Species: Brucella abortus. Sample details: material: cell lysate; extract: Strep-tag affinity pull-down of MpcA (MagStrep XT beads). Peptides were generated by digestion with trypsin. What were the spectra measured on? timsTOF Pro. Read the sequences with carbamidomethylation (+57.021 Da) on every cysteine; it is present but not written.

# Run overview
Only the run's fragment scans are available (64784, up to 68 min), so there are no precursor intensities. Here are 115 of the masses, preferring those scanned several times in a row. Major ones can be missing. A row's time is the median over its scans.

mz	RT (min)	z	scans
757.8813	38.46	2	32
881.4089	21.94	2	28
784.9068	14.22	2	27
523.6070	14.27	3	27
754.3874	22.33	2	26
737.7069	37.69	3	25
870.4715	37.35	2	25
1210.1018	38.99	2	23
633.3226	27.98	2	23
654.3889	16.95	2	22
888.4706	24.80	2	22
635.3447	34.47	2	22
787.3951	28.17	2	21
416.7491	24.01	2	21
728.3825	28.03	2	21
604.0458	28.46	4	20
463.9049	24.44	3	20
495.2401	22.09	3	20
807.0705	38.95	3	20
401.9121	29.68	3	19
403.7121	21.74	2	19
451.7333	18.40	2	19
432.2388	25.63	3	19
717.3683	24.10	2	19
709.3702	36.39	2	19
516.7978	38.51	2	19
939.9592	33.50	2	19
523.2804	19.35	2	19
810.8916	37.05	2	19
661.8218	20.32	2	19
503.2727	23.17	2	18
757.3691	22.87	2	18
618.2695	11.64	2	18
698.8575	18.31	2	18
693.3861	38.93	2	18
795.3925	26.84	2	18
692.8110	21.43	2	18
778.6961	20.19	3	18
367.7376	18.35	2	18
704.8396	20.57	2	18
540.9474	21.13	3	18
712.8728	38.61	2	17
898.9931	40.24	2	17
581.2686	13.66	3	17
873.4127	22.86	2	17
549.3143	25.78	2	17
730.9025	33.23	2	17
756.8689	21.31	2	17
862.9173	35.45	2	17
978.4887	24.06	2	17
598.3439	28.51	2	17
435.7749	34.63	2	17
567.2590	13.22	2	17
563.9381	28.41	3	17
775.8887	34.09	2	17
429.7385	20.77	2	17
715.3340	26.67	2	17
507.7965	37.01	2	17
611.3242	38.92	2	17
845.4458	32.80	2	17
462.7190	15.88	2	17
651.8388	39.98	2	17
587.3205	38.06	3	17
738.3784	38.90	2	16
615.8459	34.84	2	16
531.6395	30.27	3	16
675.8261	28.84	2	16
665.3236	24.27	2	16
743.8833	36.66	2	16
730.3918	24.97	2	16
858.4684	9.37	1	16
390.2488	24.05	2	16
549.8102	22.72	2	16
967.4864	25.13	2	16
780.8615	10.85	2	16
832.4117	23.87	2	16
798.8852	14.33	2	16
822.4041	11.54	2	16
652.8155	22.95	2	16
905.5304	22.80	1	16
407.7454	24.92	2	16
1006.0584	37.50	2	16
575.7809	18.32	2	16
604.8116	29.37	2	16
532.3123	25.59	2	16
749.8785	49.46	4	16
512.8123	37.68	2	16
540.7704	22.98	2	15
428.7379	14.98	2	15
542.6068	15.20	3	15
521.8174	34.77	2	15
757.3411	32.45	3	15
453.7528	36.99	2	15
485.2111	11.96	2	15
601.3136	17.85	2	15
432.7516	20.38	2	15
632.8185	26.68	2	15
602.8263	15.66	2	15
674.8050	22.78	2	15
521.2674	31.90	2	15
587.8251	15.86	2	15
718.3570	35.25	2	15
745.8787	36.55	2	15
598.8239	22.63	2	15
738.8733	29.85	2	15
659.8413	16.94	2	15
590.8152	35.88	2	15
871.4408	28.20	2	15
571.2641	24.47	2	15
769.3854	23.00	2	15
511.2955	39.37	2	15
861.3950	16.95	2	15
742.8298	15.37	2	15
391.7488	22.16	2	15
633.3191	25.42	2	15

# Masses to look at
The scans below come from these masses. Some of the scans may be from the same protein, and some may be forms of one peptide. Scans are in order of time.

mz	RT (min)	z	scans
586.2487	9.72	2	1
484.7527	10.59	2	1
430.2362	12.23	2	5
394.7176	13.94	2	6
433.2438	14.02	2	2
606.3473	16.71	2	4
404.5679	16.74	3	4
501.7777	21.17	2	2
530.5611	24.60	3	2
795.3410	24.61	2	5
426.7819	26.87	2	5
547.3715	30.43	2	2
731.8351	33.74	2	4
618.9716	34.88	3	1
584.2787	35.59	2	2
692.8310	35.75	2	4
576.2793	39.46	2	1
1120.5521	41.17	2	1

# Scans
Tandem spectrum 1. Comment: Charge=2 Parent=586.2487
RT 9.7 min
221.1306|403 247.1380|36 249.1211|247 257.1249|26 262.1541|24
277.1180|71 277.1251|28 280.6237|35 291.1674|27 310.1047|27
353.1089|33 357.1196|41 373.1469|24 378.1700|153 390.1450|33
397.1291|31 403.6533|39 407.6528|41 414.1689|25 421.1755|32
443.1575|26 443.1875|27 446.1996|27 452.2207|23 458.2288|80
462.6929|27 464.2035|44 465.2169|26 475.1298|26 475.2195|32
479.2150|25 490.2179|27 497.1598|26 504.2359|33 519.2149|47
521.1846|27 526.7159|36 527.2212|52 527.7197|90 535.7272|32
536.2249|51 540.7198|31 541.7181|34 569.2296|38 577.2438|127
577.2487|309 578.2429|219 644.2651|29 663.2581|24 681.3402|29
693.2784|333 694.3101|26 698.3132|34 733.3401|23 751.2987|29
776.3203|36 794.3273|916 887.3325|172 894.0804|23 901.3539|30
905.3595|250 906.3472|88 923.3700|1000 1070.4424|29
Annotation: 221.1306 is a2, 249.1211 is b2, 262.1541 is y2, 277.1180 is FE internal, 280.6237 is y5-H2O 2+, 378.1700 is b3, 446.1996 is y4-H2O, 464.2035 is y4, 479.2150 is b4, 526.7159 is y9-H2O 2+, 535.7272 is y9 2+, 577.2438 is prec-H2O 2+, 578.2429 is y5, 693.2784 is y6, 776.3203 is y7-H2O, 794.3273 is y7, 905.3595 is y8-H2O, 906.3472 is y8-NH3, 923.3700 is y8, 1070.4424 is y9
Potential peptides:
1) TFETDNSDSR (confidence 99%)

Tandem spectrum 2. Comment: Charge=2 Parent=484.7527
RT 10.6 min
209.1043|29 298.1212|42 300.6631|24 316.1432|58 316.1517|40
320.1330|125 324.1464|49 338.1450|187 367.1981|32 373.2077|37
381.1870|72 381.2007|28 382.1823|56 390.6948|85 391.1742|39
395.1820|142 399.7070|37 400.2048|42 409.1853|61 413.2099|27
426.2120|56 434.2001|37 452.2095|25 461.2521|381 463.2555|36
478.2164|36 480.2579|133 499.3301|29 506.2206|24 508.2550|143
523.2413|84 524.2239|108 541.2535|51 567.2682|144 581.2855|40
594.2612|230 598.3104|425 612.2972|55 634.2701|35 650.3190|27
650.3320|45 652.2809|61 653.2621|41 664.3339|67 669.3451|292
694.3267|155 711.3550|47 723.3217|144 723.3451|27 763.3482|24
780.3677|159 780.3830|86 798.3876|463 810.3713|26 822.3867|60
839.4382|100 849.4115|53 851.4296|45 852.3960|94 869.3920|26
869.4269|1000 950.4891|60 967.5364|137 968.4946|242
Annotation: 209.1043 is AH internal, 320.1330 is EAH-H2O internal, 324.1464 is HW internal, 338.1450 is EAH internal, 390.6948 is y6-H2O 2+, 395.1820 is AHW internal, 409.1853 is AEAH internal, 426.2120 is y7-H2O 2+, 461.2521 is y3, 480.2579 is a5, 508.2550 is b5, 523.2413 is AHWQ internal, 524.2239 is EAHW internal, 581.2855 is y4-NH3, 598.3104 is y4, 669.3451 is y5, 694.3267 is b6, 780.3830 is y6-H2O, 798.3876 is y6, 822.3867 is b7, 852.3960 is y7-NH3, 869.4269 is y7, 968.4946 is prec
Potential peptides:
1) VAEAHWQK (confidence 99%)

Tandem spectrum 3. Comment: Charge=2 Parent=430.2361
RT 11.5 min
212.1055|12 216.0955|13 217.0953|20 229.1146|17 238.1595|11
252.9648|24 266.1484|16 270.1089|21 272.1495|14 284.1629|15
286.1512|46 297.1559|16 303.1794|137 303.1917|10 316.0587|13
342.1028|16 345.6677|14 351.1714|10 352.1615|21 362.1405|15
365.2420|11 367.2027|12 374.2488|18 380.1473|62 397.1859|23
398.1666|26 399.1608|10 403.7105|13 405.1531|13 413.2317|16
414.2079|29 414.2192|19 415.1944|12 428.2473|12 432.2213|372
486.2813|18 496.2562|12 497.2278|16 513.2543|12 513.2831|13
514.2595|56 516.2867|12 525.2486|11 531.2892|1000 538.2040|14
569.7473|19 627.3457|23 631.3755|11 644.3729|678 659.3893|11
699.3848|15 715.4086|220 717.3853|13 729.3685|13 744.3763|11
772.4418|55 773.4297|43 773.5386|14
Annotation: 216.0955 is b3, 266.1484 is y4 2+, 286.1512 is y2-NH3, 303.1794 is y2, 414.2079 is y3-H2O, 415.1944 is y3-NH3, 428.2473 is b5, 432.2213 is y3, 513.2831 is y4-H2O, 514.2595 is y4-NH3, 531.2892 is y4, 627.3457 is y5-NH3, 644.3729 is y5, 715.4086 is y6, 772.4418 is y7
Potential peptides:
1) SGALVEQR (confidence 99%)

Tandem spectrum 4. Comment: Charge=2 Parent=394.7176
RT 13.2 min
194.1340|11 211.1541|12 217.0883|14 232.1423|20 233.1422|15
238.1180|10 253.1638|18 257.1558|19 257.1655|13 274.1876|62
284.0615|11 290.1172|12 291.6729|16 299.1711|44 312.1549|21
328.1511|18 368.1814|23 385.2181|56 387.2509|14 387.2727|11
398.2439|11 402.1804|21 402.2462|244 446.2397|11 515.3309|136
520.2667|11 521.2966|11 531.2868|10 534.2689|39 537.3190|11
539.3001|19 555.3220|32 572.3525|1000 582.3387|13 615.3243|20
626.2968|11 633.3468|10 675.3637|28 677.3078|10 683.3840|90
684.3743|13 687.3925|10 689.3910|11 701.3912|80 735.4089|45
Annotation: 274.1876 is y2, 299.1711 is GLQ internal, 385.2181 is y3-NH3, 402.2462 is y3, 515.3309 is y4, 555.3220 is y5-NH3, 572.3525 is y5, 683.3840 is y6-H2O, 684.3743 is y6-NH3, 701.3912 is y6
Potential peptides:
1) SEGLQVR (confidence 99%)

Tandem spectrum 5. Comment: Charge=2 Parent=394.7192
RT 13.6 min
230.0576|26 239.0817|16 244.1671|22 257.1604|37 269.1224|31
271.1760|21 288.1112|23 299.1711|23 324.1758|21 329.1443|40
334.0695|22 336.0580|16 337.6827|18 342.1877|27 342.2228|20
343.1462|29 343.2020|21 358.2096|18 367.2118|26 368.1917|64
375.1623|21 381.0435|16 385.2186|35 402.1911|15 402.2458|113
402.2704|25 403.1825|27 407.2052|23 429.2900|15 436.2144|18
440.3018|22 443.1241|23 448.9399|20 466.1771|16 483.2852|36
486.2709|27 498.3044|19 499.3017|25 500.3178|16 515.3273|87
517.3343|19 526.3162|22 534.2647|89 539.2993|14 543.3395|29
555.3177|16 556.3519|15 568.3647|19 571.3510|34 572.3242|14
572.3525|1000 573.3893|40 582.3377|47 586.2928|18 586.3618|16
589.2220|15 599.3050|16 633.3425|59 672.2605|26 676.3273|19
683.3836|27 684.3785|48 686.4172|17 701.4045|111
Same precursor as scan 4 and at about the same time. Recurring here: scan 4's y3, y4, y5 and y6.
Annotation: 257.1604 is y2-NH3, 299.1711 is GLQ internal, 385.2186 is y3-NH3, 402.2458 is y3, 498.3044 is y4-NH3, 515.3273 is y4, 555.3177 is y5-NH3, 572.3525 is y5, 683.3836 is y6-H2O, 684.3785 is y6-NH3, 701.4045 is y6
Potential peptides:
1) SEGLQVR (confidence 99%)

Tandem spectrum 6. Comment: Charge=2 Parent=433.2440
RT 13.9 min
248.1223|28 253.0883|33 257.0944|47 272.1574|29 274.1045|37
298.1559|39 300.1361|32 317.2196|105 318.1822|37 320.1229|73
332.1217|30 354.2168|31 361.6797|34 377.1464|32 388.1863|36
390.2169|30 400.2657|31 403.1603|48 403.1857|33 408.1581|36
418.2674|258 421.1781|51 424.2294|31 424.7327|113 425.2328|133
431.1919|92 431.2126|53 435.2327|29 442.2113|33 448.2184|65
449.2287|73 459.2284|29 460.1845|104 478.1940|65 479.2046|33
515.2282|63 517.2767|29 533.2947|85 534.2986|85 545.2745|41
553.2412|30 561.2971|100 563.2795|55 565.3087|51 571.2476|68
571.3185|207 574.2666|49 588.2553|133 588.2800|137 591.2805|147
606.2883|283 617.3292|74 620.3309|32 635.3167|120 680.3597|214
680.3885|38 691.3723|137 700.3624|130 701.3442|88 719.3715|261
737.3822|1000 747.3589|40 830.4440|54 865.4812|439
Annotation: 274.1045 is DTG internal, 317.2196 is y3, 320.1229 is GFD internal, 418.2674 is y4, 424.7327 is prec-NH3 2+, 431.1919 is b4-NH3, 448.2184 is b4, 533.2947 is y5, 588.2800 is b6-H2O, 606.2883 is b6, 680.3597 is y6, 691.3723 is a7, 719.3715 is b7, 737.3822 is y7, 865.4812 is prec
Potential peptides:
1) KGFDTGIK (confidence 99%)

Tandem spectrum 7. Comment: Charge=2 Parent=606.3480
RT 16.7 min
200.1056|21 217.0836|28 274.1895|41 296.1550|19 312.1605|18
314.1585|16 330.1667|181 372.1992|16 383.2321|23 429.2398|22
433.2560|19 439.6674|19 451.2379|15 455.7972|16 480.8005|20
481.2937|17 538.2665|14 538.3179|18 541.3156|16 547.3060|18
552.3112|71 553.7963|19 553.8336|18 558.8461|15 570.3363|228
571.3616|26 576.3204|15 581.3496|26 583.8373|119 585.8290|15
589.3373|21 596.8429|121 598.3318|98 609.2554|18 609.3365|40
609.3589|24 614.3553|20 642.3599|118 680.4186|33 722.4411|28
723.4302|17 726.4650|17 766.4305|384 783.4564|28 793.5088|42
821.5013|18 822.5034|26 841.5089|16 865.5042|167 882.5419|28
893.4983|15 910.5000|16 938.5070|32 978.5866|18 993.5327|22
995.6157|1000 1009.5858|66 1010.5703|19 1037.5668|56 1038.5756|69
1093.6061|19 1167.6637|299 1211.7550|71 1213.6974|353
Annotation: 200.1056 is QA internal, 217.0836 is b2, 274.1895 is y2, 312.1605 is b3-H2O, 330.1667 is b3, 429.2398 is b4, 433.2560 is y8-NH3 2+, 547.3060 is y10-NH3 2+, 570.3363 is y5, 642.3599 is b6, 766.4305 is y7-NH3, 783.4564 is y7, 865.5042 is y8-NH3, 882.5419 is y8, 938.5070 is b9, 978.5866 is y9-NH3, 995.6157 is y9, 1009.5858 is a10, 1037.5668 is b10, 1038.5756 is b10 13C, 1093.6061 is y10-NH3
Potential peptides:
1) TDLVGRPQAVR (confidence 99%)

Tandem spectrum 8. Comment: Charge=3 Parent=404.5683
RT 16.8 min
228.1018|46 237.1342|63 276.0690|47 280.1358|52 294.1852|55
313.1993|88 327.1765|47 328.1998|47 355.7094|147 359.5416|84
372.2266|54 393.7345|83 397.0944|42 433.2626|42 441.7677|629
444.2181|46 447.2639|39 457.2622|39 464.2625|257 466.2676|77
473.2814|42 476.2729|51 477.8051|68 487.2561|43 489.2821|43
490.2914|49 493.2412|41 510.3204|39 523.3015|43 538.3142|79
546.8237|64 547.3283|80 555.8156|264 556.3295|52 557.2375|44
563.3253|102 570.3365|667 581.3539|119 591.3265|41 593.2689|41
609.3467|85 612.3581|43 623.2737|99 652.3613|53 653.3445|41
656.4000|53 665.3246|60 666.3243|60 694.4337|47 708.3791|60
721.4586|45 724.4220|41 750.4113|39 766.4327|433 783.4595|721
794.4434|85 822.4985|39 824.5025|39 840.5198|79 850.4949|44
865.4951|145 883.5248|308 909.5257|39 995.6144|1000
Same neutral mass as scan 7, at another charge and at about the same time. Shared peaks include that scan's y5, y7 and y9.
Annotation: 313.1993 is VGR internal, 328.1998 is y3-NH3, 441.7677 is y8 2+, 473.2814 is y4, 546.8237 is y10-H2O 2+, 547.3283 is y10-H2O 2+ 13C, 570.3365 is y5, 766.4327 is y7-NH3, 783.4595 is y7, 865.4951 is y8-NH3, 995.6144 is y9
Potential peptides:
1) TDLVGRPQAVR (confidence 99%)

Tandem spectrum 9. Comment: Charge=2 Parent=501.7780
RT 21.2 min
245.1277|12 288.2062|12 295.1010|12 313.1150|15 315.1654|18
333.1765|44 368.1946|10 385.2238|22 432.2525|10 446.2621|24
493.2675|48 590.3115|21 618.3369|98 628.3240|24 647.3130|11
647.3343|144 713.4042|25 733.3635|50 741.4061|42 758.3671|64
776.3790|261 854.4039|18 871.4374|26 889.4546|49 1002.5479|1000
Annotation: 245.1277 is y2-NH3, 368.1946 is b3-NH3, 385.2238 is b3, 432.2525 is y4, 493.2675 is prec-NH3 2+, 618.3369 is y5, 628.3240 is b5, 733.3635 is y6, 741.4061 is b6, 871.4374 is y7-H2O, 889.4546 is y7, 1002.5479 is prec
Potential peptides:
1) LRDWGISR (confidence 99%)
Likely interfering peptide: LLEGSGLEGK/2 at m/z 501.78, with 333.1765 is y3, 446.2621 is y4, 590.3115 is y6, 647.3343 is y7, 776.3790 is y8

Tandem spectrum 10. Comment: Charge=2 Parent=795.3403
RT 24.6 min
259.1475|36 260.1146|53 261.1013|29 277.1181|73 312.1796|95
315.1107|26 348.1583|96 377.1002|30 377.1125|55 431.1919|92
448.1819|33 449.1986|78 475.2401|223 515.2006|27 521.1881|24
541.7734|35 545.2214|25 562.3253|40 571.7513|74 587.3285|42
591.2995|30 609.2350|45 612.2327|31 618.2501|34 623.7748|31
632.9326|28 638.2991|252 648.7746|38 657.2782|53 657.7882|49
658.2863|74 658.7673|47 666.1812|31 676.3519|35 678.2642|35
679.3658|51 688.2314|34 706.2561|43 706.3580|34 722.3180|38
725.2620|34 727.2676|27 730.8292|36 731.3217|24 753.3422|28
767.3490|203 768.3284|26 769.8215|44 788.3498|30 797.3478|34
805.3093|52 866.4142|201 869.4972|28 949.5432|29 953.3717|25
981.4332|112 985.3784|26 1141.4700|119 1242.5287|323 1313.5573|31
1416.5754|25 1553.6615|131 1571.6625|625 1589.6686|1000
Annotation: 277.1181 is b2, 312.1796 is y2, 348.1583 is b3, 377.1125 is TCD internal, 431.1919 is b4-H2O, 449.1986 is b4, 475.2401 is y3, 609.2350 is b5, 638.2991 is y4, 648.7746 is y10-NH3 2+, 657.2782 is y10 2+, 706.2561 is b6-H2O, 730.8292 is y11 2+, 767.3490 is y5, 805.3093 is b7-H2O, 866.4142 is y6, 981.4332 is y7, 1141.4700 is y8, 1242.5287 is y9, 1313.5573 is y10, 1589.6686 is prec
Potential peptides:
1) EFATCDVEYYHR (confidence 99%)

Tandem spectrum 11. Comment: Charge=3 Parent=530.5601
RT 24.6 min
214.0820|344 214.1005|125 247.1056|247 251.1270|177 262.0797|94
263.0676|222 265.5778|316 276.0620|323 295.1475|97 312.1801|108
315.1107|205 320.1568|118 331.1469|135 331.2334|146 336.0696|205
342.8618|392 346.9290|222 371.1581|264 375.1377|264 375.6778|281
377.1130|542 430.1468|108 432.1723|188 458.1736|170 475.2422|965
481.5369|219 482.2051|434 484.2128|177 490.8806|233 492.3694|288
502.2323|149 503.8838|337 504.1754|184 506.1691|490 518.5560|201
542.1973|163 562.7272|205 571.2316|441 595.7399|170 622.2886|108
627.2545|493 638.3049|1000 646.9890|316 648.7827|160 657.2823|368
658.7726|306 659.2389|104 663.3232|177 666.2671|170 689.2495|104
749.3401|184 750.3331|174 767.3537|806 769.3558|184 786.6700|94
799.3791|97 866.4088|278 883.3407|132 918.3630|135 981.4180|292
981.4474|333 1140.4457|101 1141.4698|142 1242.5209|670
The same neutral mass as scan 10, in a different charge state and at about the same time. Shared peaks include that scan's y3, y4, y5, y6, y7, y8, y9 and y10 2+.
Annotation: 295.1475 is y2-NH3, 312.1801 is y2, 320.1568 is a3, 377.1130 is TCD internal, 475.2422 is y3, 504.1754 is CDVE internal, 562.7272 is y8-NH3 2+, 571.2316 is y8 2+, 638.3049 is y4, 657.2823 is y10 2+, 749.3401 is y5-H2O, 750.3331 is y5-NH3, 767.3537 is y5, 866.4088 is y6, 981.4474 is y7, 1141.4698 is y8, 1242.5209 is y9
Potential peptides:
1) EFATCDVEYYHR (confidence 99%)

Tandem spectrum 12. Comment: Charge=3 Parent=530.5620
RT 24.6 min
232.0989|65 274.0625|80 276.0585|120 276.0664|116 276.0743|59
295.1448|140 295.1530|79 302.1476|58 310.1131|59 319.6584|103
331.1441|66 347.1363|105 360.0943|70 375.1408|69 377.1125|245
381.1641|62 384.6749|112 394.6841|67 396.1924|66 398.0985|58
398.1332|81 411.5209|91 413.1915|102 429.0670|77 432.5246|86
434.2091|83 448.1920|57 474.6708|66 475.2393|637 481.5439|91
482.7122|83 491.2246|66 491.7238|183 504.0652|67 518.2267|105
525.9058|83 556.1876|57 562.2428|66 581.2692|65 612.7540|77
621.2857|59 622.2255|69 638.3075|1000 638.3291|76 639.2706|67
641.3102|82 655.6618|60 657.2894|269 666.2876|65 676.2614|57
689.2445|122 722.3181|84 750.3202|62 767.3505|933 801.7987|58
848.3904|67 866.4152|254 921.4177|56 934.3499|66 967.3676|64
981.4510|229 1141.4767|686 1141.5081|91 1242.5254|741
The same neutral mass as scan 10, at another charge and at about the same time. Recurring here: that scan's y3, y4, y5, y6, y7, y8, y9 and y10 2+.
Annotation: 276.0664 is CD internal, 295.1530 is y2-NH3, 319.6584 is y4 2+, 377.1125 is TCD internal, 475.2393 is y3, 482.7122 is y7-NH3 2+, 491.2246 is y7 2+, 562.2428 is y8-H2O 2+, 612.7540 is y9-H2O 2+, 621.2857 is y4-NH3, 638.3075 is y4, 657.2894 is y10 2+, 750.3202 is y5-NH3, 767.3505 is y5, 848.3904 is y6-H2O, 866.4152 is y6, 934.3499 is b8-H2O, 981.4510 is y7, 1141.4767 is y8, 1242.5254 is y9
Potential peptides:
1) EFATCDVEYYHR (confidence 99%)

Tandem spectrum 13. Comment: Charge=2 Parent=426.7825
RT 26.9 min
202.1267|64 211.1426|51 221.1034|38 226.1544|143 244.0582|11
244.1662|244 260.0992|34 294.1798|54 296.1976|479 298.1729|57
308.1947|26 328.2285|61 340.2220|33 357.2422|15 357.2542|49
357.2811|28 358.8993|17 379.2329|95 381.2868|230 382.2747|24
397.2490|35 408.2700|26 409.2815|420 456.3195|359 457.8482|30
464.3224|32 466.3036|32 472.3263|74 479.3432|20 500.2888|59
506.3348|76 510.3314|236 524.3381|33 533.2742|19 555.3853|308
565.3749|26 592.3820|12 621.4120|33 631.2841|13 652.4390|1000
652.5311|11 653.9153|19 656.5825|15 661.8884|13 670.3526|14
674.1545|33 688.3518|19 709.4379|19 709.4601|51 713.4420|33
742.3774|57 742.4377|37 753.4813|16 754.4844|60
Annotation: 211.1426 is LP internal, 226.1544 is y2-H2O, 244.1662 is y2, 296.1976 is PVV internal, 298.1729 is b3, 340.2220 is y3-NH3, 357.2542 is y3, 379.2329 is b4-H2O, 397.2490 is b4, 409.2815 is PVVL internal, 456.3195 is y4, 506.3348 is PVVLP internal, 555.3853 is y5, 652.4390 is y6, 753.4813 is y7
Potential peptides:
1) VTPVVLPK (confidence 99%)

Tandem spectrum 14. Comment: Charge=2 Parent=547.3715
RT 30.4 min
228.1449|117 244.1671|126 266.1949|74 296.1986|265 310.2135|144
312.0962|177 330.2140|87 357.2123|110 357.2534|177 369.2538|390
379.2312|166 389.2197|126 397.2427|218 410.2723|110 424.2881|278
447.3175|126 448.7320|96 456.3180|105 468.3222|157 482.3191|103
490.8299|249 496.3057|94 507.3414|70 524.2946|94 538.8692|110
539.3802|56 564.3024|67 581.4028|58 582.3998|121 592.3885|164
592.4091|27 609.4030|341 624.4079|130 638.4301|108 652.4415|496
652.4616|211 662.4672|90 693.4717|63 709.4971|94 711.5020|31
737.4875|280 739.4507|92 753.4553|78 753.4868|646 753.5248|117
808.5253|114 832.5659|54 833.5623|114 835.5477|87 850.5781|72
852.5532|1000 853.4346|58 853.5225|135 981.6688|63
Compared with scan 13, the neutral mass is about 241.18 Da heavier. Recurring here: scan 13's y2, y3, y4, y6 and y7. Moved by the same mass: that scan's b4 to 638.4301 (b6 here).
Annotation: 244.1671 is y2, 296.1986 is PVV internal, 310.2135 is VLP internal, 357.2534 is y3, 369.2538 is b7 2+, 397.2427 is VTPV internal, 424.2881 is b4-H2O, 456.3180 is y4, 482.3191 is y9-NH3 2+, 490.8299 is y9 2+, 638.4301 is b6, 652.4415 is y6, 709.4971 is a7, 737.4875 is b7, 753.4868 is y7, 832.5659 is b8-H2O, 833.5623 is b8-NH3, 850.5781 is b8, 852.5532 is y8
Potential peptides:
1) LKVTPVVLPK (confidence 99%)

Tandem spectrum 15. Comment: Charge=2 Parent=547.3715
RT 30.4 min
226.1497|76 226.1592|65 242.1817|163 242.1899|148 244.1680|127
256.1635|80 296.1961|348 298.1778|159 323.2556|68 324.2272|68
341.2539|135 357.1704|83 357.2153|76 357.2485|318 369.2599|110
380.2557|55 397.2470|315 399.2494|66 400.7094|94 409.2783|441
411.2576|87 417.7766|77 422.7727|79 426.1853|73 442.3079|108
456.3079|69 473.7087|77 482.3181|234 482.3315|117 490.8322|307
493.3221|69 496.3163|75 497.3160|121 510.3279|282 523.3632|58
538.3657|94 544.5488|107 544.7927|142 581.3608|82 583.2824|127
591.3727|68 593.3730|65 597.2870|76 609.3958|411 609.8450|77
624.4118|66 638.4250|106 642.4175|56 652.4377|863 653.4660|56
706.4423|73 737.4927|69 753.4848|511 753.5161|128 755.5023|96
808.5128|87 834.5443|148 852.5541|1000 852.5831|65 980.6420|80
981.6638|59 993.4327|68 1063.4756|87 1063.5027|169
The same precursor as scan 14 and at about the same time. Shared peaks include scan 14's b6, b7, y2, y3, y6, y7, y8 and y9 2+.
Annotation: 242.1899 is b2, 244.1680 is y2, 296.1961 is PVV internal, 298.1778 is VTP internal, 324.2272 is b3-NH3, 341.2539 is b3, 357.2485 is y3, 397.2470 is VTPV internal, 409.2783 is PVVL internal, 417.7766 is y8-H2O 2+, 442.3079 is b4, 482.3181 is y9-NH3 2+, 490.8322 is y9 2+, 538.3657 is prec-H2O 2+, 638.4250 is b6, 652.4377 is y6, 737.4927 is b7, 753.4848 is y7, 834.5443 is y8-H2O, 852.5541 is y8, 980.6420 is y9
Potential peptides:
1) LKVTPVVLPK (confidence 99%)

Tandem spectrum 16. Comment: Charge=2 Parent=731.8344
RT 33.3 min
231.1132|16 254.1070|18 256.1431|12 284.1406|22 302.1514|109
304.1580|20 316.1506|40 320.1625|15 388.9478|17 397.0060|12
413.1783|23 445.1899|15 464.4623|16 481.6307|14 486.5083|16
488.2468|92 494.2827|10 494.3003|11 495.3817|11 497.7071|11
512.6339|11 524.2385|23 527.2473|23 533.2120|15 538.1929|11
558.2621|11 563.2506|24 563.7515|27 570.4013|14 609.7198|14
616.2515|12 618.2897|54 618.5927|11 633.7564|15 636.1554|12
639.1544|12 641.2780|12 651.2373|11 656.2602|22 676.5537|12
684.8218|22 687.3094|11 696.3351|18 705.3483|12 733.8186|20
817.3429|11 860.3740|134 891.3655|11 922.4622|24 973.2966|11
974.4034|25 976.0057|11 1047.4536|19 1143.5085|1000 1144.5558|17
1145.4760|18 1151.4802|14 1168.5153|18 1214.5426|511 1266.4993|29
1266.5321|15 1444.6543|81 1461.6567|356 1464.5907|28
Annotation: 231.1132 is b2-H2O, 256.1431 is PW-CO internal, 284.1406 is PW internal, 302.1514 is b3-H2O, 320.1625 is b3, 488.2468 is y4, 563.2506 is y9-H2O 2+, 563.7515 is y9-H2O 2+ 13C, 860.3740 is y7, 1143.5085 is y9, 1214.5426 is y10
Potential peptides:
1) FTAPWENEPTDR (confidence 90%)

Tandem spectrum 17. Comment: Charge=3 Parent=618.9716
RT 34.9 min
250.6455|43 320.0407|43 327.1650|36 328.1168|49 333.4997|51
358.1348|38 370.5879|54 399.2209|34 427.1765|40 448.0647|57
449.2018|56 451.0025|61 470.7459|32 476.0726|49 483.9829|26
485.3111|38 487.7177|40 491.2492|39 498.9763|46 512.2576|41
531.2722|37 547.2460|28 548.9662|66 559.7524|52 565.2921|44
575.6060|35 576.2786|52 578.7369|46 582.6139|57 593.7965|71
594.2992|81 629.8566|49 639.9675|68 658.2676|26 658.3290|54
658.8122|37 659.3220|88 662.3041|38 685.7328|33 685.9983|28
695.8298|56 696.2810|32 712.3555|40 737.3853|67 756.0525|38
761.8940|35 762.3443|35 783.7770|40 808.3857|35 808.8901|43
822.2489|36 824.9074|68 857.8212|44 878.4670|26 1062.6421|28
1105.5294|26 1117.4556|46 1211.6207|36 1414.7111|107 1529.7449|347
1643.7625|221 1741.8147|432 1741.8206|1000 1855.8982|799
Annotation: 250.6455 is y4 2+, 593.7965 is y10 2+, 594.2992 is y10 2+ 13C, 658.3290 is y11 2+, 1414.7111 is y12, 1529.7449 is y13, 1741.8147 is y15
Potential peptides:
1) LPDDVEFDRPGNPLDR (confidence 90%)

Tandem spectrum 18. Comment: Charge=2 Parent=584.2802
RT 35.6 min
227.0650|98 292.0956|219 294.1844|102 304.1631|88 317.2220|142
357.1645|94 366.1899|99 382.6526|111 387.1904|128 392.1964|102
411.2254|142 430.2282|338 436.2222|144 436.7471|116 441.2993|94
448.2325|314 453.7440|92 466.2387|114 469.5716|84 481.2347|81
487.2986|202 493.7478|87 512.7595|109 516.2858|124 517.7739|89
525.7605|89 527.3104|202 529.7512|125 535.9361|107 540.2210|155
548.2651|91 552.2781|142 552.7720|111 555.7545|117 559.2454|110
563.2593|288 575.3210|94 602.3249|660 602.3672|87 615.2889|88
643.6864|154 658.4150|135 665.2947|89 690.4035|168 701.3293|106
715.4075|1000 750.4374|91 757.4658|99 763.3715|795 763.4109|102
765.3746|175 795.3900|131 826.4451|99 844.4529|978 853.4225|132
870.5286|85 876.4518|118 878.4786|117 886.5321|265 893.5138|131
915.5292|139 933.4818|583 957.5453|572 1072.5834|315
Annotation: 292.0956 is b3, 430.2282 is y3-H2O, 448.2325 is y3, 552.2781 is prec-CH4SO 2+, 563.2593 is y4, 763.3715 is y6, 876.4518 is y7, 933.4818 is y8
Potential peptides:
1) SM[Oxidation]GLSLDWSR (confidence 99%)

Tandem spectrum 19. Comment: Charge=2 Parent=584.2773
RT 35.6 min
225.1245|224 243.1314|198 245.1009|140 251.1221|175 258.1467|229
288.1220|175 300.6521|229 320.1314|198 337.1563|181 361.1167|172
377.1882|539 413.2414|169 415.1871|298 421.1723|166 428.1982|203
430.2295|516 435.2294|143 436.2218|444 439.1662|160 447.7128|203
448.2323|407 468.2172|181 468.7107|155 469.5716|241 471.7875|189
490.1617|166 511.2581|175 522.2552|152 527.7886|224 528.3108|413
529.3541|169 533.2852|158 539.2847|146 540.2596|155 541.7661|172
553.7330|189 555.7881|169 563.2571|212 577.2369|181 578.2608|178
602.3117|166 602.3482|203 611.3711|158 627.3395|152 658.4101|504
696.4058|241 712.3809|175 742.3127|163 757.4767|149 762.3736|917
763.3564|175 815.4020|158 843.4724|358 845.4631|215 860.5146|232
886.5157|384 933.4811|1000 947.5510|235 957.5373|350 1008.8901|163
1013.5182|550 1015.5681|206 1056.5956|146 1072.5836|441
The same precursor as scan 18 and at about the same time. Shared peaks include that scan's y3, y4 and y8.
Annotation: 448.2323 is y3, 563.2571 is y4, 933.4811 is y8
Potential peptides:
1) SM[Oxidation]GLSLDWSR (confidence 90%)

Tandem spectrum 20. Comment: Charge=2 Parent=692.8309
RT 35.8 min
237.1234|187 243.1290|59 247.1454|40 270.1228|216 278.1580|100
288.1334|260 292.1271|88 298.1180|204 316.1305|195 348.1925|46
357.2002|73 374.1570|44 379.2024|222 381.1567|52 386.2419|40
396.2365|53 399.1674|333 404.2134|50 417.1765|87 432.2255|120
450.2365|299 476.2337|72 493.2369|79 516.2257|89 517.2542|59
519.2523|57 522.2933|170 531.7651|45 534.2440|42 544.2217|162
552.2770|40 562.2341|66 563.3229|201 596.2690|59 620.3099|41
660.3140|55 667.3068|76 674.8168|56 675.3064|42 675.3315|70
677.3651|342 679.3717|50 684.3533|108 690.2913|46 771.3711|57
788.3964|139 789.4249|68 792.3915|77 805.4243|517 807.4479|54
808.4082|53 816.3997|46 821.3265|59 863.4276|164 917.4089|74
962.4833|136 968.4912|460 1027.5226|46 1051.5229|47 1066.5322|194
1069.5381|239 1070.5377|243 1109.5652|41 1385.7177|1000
Annotation: 278.1580 is y2, 288.1334 is a2, 298.1180 is b2-H2O, 316.1305 is b2, 379.2024 is y3, 399.1674 is b3-H2O, 417.1765 is b3, 432.2255 is y4-H2O, 450.2365 is y4, 476.2337 is y8-NH3 2+, 562.2341 is b4-H2O, 563.3229 is y5, 677.3651 is y6, 690.2913 is b5-H2O, 788.3964 is y7-NH3, 805.4243 is y7, 917.4089 is b7-H2O, 968.4912 is y8, 1051.5229 is y9-H2O, 1069.5381 is y9, 1070.5377 is y9 13C
Potential peptides:
1) EWTYQNIATMK (confidence 99%)

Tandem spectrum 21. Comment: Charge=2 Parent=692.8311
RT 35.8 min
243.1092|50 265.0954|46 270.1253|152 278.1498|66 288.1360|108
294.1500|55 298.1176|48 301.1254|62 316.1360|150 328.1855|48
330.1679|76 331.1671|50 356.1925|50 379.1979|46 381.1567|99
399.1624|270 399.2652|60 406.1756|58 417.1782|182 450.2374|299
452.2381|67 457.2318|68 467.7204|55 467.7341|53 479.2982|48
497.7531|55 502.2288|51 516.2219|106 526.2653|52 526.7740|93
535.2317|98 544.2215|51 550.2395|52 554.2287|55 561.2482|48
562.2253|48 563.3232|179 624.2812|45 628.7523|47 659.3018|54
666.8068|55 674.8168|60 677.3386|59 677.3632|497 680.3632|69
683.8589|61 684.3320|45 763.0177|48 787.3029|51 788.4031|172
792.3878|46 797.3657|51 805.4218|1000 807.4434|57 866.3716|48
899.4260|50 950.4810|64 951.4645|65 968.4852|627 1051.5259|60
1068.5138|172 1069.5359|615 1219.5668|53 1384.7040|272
The same precursor as scan 20 and at about the same time. Shared peaks include scan 20's y2, y3, y4, y5, y6, y7, y8 and y9.
Annotation: 243.1092 is QN internal, 278.1498 is y2, 288.1360 is a2, 298.1176 is b2-H2O, 356.1925 is QNI internal, 379.1979 is y3, 399.1624 is b3-H2O, 417.1782 is b3, 450.2374 is y4, 526.2653 is y9-H2O 2+, 562.2253 is b4-H2O, 563.3232 is y5, 677.3632 is y6, 788.4031 is y7-NH3, 805.4218 is y7, 950.4810 is y8-H2O, 951.4645 is y8-NH3, 968.4852 is y8, 1051.5259 is y9-H2O, 1069.5359 is y9
Potential peptides:
1) EWTYQNIATMK (confidence 99%)

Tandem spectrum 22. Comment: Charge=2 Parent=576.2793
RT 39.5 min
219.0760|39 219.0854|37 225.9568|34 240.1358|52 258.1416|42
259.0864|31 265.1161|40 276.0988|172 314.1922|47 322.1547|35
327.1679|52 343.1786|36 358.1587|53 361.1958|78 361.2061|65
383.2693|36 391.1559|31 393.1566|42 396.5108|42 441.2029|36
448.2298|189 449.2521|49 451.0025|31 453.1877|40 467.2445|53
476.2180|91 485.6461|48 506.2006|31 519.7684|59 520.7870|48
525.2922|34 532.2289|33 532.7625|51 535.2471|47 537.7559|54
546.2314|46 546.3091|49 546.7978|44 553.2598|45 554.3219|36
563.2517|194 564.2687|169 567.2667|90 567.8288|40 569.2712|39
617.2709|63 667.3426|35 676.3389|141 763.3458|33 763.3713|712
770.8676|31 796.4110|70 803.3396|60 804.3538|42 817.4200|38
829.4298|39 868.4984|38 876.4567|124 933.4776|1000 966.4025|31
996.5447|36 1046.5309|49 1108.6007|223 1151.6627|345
Against scan 19, the neutral mass is about 16.00 Da lighter. Recurring here: scan 19's y3, y4 and y8.
Annotation: 219.0760 is b2, 276.0988 is b3, 448.2298 is y3, 467.2445 is y8 2+, 476.2180 is b5, 532.7625 is y9 2+, 546.2314 is y4-NH3, 563.2517 is y4, 567.2667 is prec-H2O 2+, 676.3389 is y5, 763.3713 is y6, 876.4567 is y7, 933.4776 is y8
Potential peptides:
1) SMGLSLDWSR (confidence 99%)

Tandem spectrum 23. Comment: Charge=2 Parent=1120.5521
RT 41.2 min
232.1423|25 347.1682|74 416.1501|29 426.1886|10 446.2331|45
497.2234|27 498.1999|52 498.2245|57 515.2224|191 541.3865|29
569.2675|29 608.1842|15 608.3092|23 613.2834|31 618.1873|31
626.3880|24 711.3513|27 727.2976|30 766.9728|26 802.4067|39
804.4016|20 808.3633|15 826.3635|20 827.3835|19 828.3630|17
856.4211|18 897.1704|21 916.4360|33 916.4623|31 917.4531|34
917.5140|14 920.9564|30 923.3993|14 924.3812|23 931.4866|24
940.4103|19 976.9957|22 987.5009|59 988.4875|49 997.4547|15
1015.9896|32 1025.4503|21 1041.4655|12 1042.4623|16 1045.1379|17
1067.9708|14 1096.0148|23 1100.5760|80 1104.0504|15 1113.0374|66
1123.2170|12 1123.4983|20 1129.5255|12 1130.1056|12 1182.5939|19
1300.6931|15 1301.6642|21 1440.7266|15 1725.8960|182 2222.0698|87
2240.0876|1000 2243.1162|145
Annotation: 232.1423 is y2, 347.1682 is y3, 446.2331 is y4, 497.2234 is b4-H2O, 498.1999 is b4-NH3, 515.2224 is b4, 711.3513 is b6, 802.4067 is y7, 808.3633 is b7-H2O, 826.3635 is b7, 916.4360 is y8, 920.9564 is y17 2+, 923.3993 is b8-NH3, 940.4103 is b8, 987.5009 is y9, 1041.4655 is b9, 1100.5760 is y10, 1123.4983 is b10-NH3, 1182.5939 is y11-NH3, 1300.6931 is y12, 1725.8960 is y16, 2240.0876 is prec
Potential peptides:
1) VNWDPVDNTVLANEQVVDGR (confidence 99%)

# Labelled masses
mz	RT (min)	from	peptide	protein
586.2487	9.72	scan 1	TFETDNSDSR	leuS
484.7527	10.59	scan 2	VAEAHWQK	leuS
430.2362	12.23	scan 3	SGALVEQR	leuS
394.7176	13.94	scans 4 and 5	SEGLQVR	leuS
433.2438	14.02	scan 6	KGFDTGIK	leuS
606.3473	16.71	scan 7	TDLVGRPQAVR	leuS
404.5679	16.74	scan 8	TDLVGRPQAVR	leuS
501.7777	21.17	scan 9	LRDWGISR	leuS
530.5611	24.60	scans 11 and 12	EFATCDVEYYHR	leuS
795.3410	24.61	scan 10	EFATCDVEYYHR	leuS
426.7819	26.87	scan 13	VTPVVLPK	leuS
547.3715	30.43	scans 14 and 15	LKVTPVVLPK	leuS
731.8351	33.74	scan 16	FTAPWENEPTDR	leuS
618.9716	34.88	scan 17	LPDDVEFDRPGNPLDR	leuS
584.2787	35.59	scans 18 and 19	SM[Oxidation]GLSLDWSR	leuS
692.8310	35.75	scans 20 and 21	EWTYQNIATMK	leuS
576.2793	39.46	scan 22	SMGLSLDWSR	leuS
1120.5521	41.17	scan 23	VNWDPVDNTVLANEQVVDGR	leuS

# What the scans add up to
- Scans 1, 2, 3, 4, 5, 6, 7, 8, 9, 10, 11, 12, 13, 14, 15, 16, 17, 18, 19, 20, 21, 22 and 23: 15 peptides of Leucine--tRNA ligase (leuS, Q57B80). These scans cover residues 10-17, 24-33, 100-110, 115-136, 157-176, 180-187, 228-234, 307-314, 361-370, 415-425, 431-438, 468-483 and 519-530 of its 877 residues.